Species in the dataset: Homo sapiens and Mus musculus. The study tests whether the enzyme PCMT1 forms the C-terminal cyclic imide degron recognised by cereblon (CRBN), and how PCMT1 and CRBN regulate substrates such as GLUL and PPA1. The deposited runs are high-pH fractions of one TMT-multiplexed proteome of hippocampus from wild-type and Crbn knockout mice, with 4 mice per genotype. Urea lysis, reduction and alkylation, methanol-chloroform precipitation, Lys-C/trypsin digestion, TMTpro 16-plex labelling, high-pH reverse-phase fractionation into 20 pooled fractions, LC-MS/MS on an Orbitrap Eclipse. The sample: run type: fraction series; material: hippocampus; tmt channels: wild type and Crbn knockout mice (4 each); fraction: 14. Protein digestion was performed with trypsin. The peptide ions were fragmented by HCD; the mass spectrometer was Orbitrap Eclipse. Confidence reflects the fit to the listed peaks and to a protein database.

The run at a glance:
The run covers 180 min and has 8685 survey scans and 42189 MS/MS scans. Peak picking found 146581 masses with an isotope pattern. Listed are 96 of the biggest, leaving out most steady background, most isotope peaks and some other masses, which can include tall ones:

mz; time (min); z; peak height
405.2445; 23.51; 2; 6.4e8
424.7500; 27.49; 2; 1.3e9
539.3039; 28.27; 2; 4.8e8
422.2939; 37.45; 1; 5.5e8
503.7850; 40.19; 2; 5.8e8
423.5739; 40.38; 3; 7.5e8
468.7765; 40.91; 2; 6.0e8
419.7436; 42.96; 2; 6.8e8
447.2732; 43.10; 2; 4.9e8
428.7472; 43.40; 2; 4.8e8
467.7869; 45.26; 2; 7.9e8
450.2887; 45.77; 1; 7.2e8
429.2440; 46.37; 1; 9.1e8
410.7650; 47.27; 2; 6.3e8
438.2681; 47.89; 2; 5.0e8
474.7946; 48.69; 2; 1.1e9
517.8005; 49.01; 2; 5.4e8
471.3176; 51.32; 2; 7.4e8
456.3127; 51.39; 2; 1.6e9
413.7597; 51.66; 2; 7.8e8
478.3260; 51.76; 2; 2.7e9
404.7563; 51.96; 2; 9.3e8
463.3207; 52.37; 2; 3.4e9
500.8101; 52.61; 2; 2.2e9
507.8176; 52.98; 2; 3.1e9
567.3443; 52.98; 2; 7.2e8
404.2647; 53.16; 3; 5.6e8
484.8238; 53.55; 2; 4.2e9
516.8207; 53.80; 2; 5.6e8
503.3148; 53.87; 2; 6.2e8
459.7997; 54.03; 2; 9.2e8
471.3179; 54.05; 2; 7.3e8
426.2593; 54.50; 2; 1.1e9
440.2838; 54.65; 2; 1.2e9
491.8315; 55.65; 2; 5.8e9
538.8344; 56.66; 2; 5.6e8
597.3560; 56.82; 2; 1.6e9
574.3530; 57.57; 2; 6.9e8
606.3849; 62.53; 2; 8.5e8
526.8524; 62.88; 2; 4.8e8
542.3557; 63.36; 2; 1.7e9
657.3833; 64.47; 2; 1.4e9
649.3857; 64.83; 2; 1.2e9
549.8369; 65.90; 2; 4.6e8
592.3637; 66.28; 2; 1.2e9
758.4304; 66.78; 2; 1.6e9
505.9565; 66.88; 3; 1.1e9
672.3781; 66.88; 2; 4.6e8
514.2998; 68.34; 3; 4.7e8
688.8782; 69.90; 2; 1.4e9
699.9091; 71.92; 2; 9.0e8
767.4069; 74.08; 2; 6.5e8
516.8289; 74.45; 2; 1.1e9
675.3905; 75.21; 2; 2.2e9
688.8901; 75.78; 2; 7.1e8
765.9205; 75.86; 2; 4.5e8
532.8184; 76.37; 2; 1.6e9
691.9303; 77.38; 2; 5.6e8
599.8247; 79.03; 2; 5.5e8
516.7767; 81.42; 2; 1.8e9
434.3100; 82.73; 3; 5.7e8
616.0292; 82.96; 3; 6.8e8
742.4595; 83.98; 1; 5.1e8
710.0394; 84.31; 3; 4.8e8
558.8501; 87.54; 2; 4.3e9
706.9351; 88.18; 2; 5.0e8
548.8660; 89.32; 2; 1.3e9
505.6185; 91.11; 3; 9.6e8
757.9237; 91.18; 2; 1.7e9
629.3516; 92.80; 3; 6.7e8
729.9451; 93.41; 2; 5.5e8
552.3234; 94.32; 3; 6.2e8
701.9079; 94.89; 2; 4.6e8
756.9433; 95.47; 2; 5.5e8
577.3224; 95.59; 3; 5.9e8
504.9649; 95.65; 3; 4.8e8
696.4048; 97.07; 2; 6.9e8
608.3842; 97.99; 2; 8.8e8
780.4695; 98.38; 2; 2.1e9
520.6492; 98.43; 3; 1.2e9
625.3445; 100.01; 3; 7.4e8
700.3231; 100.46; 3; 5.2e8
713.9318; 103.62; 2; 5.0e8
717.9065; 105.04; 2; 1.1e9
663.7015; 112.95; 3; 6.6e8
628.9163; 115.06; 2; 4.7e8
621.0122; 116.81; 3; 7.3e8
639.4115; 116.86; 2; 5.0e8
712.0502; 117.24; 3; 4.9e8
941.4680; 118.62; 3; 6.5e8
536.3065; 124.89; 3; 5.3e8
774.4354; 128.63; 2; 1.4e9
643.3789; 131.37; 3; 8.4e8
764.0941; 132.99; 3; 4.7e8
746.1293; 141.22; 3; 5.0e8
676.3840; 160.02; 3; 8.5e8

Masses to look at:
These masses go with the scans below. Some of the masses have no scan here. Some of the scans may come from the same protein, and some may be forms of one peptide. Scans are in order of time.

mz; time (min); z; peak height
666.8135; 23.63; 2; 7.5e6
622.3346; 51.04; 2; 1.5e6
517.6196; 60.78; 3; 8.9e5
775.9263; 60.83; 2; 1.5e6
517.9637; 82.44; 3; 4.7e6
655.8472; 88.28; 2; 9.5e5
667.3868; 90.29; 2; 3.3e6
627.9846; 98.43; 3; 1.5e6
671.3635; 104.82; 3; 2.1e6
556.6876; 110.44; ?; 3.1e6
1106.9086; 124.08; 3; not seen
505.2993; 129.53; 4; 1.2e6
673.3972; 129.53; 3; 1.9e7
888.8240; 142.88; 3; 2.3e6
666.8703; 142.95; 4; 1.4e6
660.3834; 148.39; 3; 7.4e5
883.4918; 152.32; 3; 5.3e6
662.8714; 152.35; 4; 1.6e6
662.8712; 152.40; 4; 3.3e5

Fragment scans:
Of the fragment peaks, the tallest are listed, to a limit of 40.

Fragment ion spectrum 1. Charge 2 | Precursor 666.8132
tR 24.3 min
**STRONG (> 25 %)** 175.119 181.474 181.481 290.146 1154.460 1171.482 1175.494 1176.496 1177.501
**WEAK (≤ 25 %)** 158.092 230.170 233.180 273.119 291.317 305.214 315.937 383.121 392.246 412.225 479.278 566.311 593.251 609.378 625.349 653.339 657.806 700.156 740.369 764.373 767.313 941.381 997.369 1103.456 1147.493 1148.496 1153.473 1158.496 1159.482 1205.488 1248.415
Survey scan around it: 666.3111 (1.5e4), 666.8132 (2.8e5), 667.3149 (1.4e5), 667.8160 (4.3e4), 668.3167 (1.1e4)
What each peak is:
| m/z | ion |
|---|---|
| 175.119 | y1+ |
| 290.146 | y2+ |
| 593.251 | y5+ |
| 767.313 | y7+ |
| 941.381 | y9+ |
| 392.246 | b1+ |
| 479.278 | b2+ |
| 566.311 | b3+ |
| 653.339 | b4+ |
| 740.369 | b5+ |
| 1158.496 | b9+ |
| 158.092 | y1-NH3+ |
| 273.119 | y2-NH3+ |
| 625.349 | a4+ |
| 657.806 | prec-H2O++ |
| 305.214 | intact tag |
Leading candidate: [TMTpro]-SSSSSSSEDR, probability 0.99

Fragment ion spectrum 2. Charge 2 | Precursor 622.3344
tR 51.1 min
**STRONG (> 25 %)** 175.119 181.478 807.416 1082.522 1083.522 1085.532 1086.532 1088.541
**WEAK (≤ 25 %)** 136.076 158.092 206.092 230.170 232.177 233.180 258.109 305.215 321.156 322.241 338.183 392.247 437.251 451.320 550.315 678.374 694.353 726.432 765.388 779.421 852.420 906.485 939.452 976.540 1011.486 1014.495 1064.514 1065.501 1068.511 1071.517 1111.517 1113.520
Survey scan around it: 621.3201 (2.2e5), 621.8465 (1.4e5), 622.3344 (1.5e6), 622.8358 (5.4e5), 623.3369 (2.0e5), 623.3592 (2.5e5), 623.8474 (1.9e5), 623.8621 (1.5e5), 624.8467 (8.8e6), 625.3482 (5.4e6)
What each peak is:
| m/z | ion |
|---|---|
| 175.119 | y1+ |
| 338.183 | y2+ |
| 437.251 | y3+ |
| 694.353 | y6+ |
| 765.388 | y7+ |
| 852.420 | y8+ |
| 392.247 | b1+ |
| 550.315 | b3+ |
| 678.374 | b5+ |
| 807.416 | b6+ |
| 906.485 | b7+ |
| 158.092 | y1-NH3+ |
| 321.156 | y2-NH3+ |
| 779.421 | a6+ |
| 258.109 | internal AGE |
| 136.076 | imm Y |
| 305.215 | intact tag |
Leading candidate: [TMTpro]-SSAAGEVYR, probability 0.99

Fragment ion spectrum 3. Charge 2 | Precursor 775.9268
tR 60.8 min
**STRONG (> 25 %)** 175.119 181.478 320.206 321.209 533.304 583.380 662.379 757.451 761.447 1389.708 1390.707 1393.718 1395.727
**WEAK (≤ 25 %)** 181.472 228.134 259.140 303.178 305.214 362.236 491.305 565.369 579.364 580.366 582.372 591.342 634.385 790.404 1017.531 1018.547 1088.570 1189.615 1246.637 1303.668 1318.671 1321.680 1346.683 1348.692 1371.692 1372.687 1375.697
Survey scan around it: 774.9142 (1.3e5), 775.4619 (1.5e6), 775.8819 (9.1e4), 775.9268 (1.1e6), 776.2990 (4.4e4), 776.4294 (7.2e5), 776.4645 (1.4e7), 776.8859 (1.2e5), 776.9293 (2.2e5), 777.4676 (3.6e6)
What each peak is:
| m/z | ion |
|---|---|
| 175.119 | y1+ |
| 533.304 | y5+ |
| 790.404 | y7+ |
| 1017.531 | y10+ |
| 1088.570 | y11+ |
| 1189.615 | y12+ |
| 362.236 | b1+ |
| 591.342 | b4+ |
| 662.379 | b5+ |
| 761.447 | b6+ |
| 1018.547 | b8+ |
| 259.140 | y2-NH3+ |
| 634.385 | a5+ |
| 228.134 | internal GAV |
| 305.214 | intact tag |
Leading candidate: [TMTpro]-GTAGAVQEGSITR, probability 0.99

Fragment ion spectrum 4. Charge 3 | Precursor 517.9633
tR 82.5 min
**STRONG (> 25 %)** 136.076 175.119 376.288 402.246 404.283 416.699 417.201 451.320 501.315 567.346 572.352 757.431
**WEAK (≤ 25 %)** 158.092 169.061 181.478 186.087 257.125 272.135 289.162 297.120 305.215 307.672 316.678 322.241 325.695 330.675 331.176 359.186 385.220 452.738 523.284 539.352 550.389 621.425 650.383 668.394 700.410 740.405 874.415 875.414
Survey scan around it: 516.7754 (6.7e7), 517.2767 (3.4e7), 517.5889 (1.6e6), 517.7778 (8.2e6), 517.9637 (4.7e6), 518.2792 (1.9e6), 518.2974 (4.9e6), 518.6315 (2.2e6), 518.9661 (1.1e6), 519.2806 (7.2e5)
What each peak is:
| m/z | ion |
|---|---|
| 451.320 | y1+ |
| 550.389 | y2+ |
| 621.425 | y3+ |
| 523.284 | b1+ |
| 330.675 | b2++ |
| 359.186 | b3++ |
| 416.699 | b4++ |
| 305.215 | intact tag |
Leading candidate: [TMTpro]-W[Dioxidation]HGDVAVK[TMTpro], probability 0.40

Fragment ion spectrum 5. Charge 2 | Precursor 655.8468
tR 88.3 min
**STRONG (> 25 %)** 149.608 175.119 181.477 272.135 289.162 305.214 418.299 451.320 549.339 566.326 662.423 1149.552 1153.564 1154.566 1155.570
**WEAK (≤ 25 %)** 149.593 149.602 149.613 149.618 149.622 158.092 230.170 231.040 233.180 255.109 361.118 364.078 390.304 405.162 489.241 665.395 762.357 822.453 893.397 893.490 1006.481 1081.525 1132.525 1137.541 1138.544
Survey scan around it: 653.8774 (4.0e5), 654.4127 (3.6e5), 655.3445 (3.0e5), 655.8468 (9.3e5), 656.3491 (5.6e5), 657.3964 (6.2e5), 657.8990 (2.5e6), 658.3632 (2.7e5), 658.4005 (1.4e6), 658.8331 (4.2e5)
What each peak is:
| m/z | ion |
|---|---|
| 175.119 | y1+ |
| 289.162 | y2+ |
| 489.241 | y4+ |
| 762.357 | y6+ |
| 893.397 | y7+ |
| 418.299 | b1+ |
| 549.339 | b2+ |
| 662.423 | b3+ |
| 822.453 | b4+ |
| 893.490 | b5+ |
| 158.092 | y1-NH3+ |
| 272.135 | y2-NH3+ |
| 390.304 | a1+ |
| 361.118 | internal C[Carbamidomethyl]AE |
| 405.162 | internal MLC[Carbamidomethyl] |
| 305.214 | intact tag |
Leading candidate: [TMTpro]-LMLC[Carbamidomethyl]AENR, probability 0.99

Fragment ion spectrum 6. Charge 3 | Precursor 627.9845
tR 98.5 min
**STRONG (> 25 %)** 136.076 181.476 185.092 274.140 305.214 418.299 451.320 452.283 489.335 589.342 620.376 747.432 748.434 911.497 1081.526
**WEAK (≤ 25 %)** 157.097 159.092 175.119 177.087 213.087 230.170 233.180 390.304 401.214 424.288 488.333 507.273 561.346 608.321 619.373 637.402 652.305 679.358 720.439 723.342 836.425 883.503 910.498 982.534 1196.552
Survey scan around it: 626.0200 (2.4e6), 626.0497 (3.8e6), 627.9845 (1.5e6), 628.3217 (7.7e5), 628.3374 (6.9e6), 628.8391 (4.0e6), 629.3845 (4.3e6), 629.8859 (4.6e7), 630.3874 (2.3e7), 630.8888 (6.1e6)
What each peak is:
| m/z | ion |
|---|---|
| 175.119 | y1+ |
| 652.305 | y6+ |
| 723.342 | y7+ |
| 836.425 | y8+ |
| 1081.526 | y11+ |
| 1196.552 | y12+ |
| 452.283 | b1+ |
| 589.342 | b2+ |
| 401.214 | b4++ |
| 424.288 | a1+ |
| 561.346 | a2+ |
| 305.214 | intact tag |
Leading candidate: [TMTpro]-FHPN[Deamidated]GSTLASAGFDR, probability 0.99

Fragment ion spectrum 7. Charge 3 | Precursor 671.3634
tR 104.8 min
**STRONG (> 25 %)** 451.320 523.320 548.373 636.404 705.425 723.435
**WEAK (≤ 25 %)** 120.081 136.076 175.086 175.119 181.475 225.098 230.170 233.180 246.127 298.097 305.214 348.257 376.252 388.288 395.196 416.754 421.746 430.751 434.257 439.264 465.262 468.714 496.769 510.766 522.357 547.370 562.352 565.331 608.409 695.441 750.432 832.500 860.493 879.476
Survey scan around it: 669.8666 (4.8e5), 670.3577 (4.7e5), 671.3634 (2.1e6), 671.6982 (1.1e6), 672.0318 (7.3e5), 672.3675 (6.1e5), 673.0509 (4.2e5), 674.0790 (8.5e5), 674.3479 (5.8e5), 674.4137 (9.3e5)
What each peak is:
| m/z | ion |
|---|---|
| 451.320 | y1+ |
| 548.373 | y2+ |
| 750.432 | y4+ |
| 879.476 | y5+ |
| 376.252 | b1+ |
| 523.320 | b2+ |
| 636.404 | b3+ |
| 723.435 | b4+ |
| 860.493 | b5+ |
| 430.751 | b5++ |
| 510.766 | b6++ |
| 705.425 | b4-H2O+ |
| 421.746 | b5-H2O++ |
| 348.257 | a1+ |
| 608.409 | a3+ |
| 695.441 | a4+ |
| 832.500 | a5+ |
| 225.098 | internal SH |
| 298.097 | internal HC[Carbamidomethyl] |
| 120.081 | imm F |
| 305.214 | intact tag |
Leading candidate: [TMTpro]-AFLSHC[Carbamidomethyl]LESDPK[TMTpro], probability 0.99

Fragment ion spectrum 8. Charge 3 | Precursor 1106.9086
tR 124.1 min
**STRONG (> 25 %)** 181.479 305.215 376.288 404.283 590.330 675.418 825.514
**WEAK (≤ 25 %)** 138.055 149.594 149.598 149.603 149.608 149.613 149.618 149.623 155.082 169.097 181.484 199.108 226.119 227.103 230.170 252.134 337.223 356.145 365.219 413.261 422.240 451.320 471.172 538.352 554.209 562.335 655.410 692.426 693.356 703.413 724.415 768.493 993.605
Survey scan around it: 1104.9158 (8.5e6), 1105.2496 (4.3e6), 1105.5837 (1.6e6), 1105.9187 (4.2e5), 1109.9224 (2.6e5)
What each peak is:
| m/z | ion |
|---|---|
| 451.320 | y1+ |
| 538.352 | y2+ |
| 724.415 | y4+ |
| 404.283 | b1+ |
| 655.410 | b4+ |
| 768.493 | b5+ |
| 825.514 | b6+ |
| 993.605 | b8+ |
| 376.288 | a1+ |
| 226.119 | internal GPA |
| 252.134 | internal PPG |
| 356.145 | internal PEE |
| 365.219 | internal PPGI |
| 422.240 | internal PPGIG |
| 471.172 | internal PEED |
| 305.215 | intact tag |
Leading candidate: [TMTpro]-VPPGIGPAIPEEDTVESASDESLGESK[TMTpro], probability 0.90

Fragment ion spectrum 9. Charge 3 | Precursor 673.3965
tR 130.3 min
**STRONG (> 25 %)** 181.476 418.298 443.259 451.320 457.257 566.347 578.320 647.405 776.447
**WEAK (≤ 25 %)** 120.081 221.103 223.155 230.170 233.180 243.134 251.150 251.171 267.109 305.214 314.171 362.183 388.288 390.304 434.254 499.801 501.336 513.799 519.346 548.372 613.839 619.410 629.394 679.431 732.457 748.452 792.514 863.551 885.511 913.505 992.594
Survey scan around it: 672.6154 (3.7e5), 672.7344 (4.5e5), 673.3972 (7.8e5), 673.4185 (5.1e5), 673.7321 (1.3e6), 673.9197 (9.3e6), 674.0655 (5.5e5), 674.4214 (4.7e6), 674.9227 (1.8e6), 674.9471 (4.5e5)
What each peak is:
| m/z | ion |
|---|---|
| 451.320 | y1+ |
| 566.347 | y2+ |
| 679.431 | y3+ |
| 792.514 | y4+ |
| 863.551 | y5+ |
| 992.594 | y6+ |
| 418.298 | b1+ |
| 519.346 | b2+ |
| 647.405 | b3+ |
| 776.447 | b4+ |
| 913.505 | b5+ |
| 457.257 | b5++ |
| 513.799 | b6++ |
| 578.320 | b7++ |
| 613.839 | b8++ |
| 501.336 | b2-H2O+ |
| 629.394 | b3-H2O+ |
| 390.304 | a1+ |
| 619.410 | a3+ |
| 748.452 | a4+ |
| 885.511 | a5+ |
| 223.155 | internal HI-CO |
| 243.134 | internal IE |
| 251.150 | internal HI |
| 267.109 | internal EH |
| 314.171 | internal IEA |
| 305.214 | intact tag |
Leading candidate: [TMTpro]-LTQEHIEALLDK[TMTpro], probability 0.99

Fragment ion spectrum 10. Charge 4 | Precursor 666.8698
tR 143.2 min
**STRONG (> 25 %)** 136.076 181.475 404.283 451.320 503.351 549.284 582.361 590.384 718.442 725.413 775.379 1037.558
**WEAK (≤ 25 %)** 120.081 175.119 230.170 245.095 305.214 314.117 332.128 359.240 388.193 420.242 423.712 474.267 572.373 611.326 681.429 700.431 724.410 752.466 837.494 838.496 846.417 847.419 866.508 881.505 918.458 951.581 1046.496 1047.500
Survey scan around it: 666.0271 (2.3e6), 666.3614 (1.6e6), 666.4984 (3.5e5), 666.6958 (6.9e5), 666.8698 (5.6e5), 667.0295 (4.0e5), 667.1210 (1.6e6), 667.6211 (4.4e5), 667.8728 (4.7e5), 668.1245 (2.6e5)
What each peak is:
| m/z | ion |
|---|---|
| 451.320 | y1+ |
| 582.361 | y2+ |
| 681.429 | y3+ |
| 752.466 | y4+ |
| 866.508 | y5+ |
| 404.283 | b1+ |
| 503.351 | b2+ |
| 590.384 | b3+ |
| 718.442 | b4+ |
| 881.505 | b5+ |
| 572.373 | b3-H2O+ |
| 700.431 | b4-H2O+ |
| 1037.558 | b7-H2O+ |
| 245.095 | internal PM[Oxidation] |
| 314.117 | internal SPM[Oxidation]-H2O |
| 332.128 | internal SPM[Oxidation] |
| 136.076 | imm Y |
| 305.214 | intact tag |
Leading candidate: [TMTpro]-VVSQYSSLLSPM[Oxidation]SVNAVMK[TMTpro], probability 0.99
Apparently also in the isolation window: [TMTpro]-DEPEAAELILHDALR (3+, m/z 666.03): y1+ 175.119, y3+ 359.240, y4+ 474.267, b2+ 549.284, y5+ 611.326, y6+ 724.410, b4+ 775.379, y7+ 837.494, b5+ 846.417, b7+ 1046.496

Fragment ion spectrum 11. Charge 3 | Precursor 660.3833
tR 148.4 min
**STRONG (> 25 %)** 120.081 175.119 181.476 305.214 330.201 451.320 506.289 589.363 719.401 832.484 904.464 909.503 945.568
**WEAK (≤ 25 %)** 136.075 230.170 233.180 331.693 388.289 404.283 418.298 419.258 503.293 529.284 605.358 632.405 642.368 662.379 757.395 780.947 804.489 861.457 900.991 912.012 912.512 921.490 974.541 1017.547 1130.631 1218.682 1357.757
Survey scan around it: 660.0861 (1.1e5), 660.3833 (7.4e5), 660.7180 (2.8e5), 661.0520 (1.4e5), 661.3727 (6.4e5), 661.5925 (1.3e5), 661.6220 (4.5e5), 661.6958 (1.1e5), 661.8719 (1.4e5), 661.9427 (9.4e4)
What each peak is:
| m/z | ion |
|---|---|
| 175.119 | y1+ |
| 330.201 | y5++ |
| 921.490 | y7+ |
| 780.947 | y14++ |
| 419.258 | b1+ |
| 506.289 | b2+ |
| 605.358 | b3+ |
| 662.379 | b4+ |
| 719.401 | b5+ |
| 832.484 | b6+ |
| 945.568 | b7+ |
| 529.284 | y4-NH3+ |
| 642.368 | y5-NH3+ |
| 757.395 | y6-NH3+ |
| 904.464 | y7-NH3+ |
| 1017.547 | y8-NH3+ |
| 1130.631 | y9-NH3+ |
| 1357.757 | y12-NH3+ |
| 804.489 | a6+ |
| 120.081 | imm F |
| 305.214 | intact tag |
Leading candidate: [TMTpro]-NSVGGLLLFDITNRR, probability 0.99

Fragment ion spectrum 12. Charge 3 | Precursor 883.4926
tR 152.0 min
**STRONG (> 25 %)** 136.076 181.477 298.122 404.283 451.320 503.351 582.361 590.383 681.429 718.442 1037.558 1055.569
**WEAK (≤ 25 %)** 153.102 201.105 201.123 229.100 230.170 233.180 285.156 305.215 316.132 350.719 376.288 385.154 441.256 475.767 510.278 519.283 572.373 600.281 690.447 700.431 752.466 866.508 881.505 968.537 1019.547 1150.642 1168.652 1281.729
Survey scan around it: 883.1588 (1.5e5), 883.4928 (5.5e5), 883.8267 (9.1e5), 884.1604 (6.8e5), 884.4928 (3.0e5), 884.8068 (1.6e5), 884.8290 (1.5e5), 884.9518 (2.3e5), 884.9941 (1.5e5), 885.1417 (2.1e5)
Relative to scan 10, this peptide measures about 15.99 Da lighter. The peaks in common include that scan's b3+, b4+, b5+, y1+, y2+, y3+, y4+ and y5+.
What each peak is:
| m/z | ion |
|---|---|
| 451.320 | y1+ |
| 582.361 | y2+ |
| 681.429 | y3+ |
| 752.466 | y4+ |
| 866.508 | y5+ |
| 404.283 | b1+ |
| 503.351 | b2+ |
| 590.383 | b3+ |
| 718.442 | b4+ |
| 881.505 | b5+ |
| 968.537 | b6+ |
| 1055.569 | b7+ |
| 1168.652 | b8+ |
| 1281.729 | b9+ |
| 572.373 | b3-H2O+ |
| 700.431 | b4-H2O+ |
| 1037.558 | b7-H2O+ |
| 1150.642 | b8-H2O+ |
| 376.288 | a1+ |
| 690.447 | a4+ |
| 201.105 | internal PM-CO |
| 201.123 | internal SL |
| 229.100 | internal PM |
| 285.156 | internal VNA |
| 298.122 | internal SPM-H2O |
| 316.132 | internal SPM |
| 600.281 | internal PMSVNA |
| 136.076 | imm Y |
| 305.215 | intact tag |
Leading candidate: [TMTpro]-VVSQYSSLLSPMSVNAVMK[TMTpro], probability 0.99

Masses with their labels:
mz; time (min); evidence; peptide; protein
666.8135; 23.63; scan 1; [TMTpro]-SSSSSSSEDR; Braf
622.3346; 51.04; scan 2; [TMTpro]-SSAAGEVYR; Ncor1
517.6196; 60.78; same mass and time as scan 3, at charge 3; [TMTpro]-GTAGAVQEGSITR; Ncor1
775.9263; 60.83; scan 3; [TMTpro]-GTAGAVQEGSITR; Ncor1
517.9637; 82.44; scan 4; [TMTpro]-W[Dioxidation]HGDVAVK[TMTpro] (only a guess); Braf (or a close relative), if the peptide is right
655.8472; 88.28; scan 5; [TMTpro]-LMLC[Carbamidomethyl]AENR; Dgkh
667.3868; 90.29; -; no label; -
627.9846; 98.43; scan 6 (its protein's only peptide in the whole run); [TMTpro]-FHPN[Deamidated]GSTLASAGFDR; Snrnp40 (rests on one peptide)
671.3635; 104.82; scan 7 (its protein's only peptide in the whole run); [TMTpro]-AFLSHC[Carbamidomethyl]LESDPK[TMTpro]; Map3k4 (rests on one peptide)
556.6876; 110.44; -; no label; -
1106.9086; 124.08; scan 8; [TMTpro]-VPPGIGPAIPEEDTVESASDESLGESK[TMTpro]; Dgkh
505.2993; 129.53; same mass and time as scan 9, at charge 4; [TMTpro]-LTQEHIEALLDK[TMTpro]; Braf
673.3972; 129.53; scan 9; [TMTpro]-LTQEHIEALLDK[TMTpro]; Braf
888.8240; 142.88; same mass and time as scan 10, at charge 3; [TMTpro]-VVSQYSSLLSPM[Oxidation]SVNAVMK[TMTpro]; Cct4
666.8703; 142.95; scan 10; [TMTpro]-VVSQYSSLLSPM[Oxidation]SVNAVMK[TMTpro]; Cct4
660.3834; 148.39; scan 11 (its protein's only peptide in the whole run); [TMTpro]-NSVGGLLLFDITNRR; Rab39b (rests on one peptide)
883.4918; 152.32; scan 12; [TMTpro]-VVSQYSSLLSPMSVNAVMK[TMTpro]; Cct4
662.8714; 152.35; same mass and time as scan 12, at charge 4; [TMTpro]-VVSQYSSLLSPMSVNAVMK[TMTpro]; Cct4
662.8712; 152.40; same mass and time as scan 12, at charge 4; [TMTpro]-VVSQYSSLLSPMSVNAVMK[TMTpro]; Cct4

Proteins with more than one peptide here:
- Scans 1 and 9: 2 peptides of Serine/threonine-protein kinase B-raf (Braf, P28028). These scans cover residues 73-84 and 411-420 of its 751 residues. Scan 4 may belong here too.
- Scans 2 and 3: 2 peptides of Nuclear receptor corepressor 1 (Ncor1, Q60974). These scans cover residues 1145-1157 and 1560-1568 of its 2453 residues.
- Scans 5 and 8: 2 peptides of Diacylglycerol kinase eta (Dgkh, D3YXJ0). These scans cover residues 133-140 and 567-593 of its 1211 residues.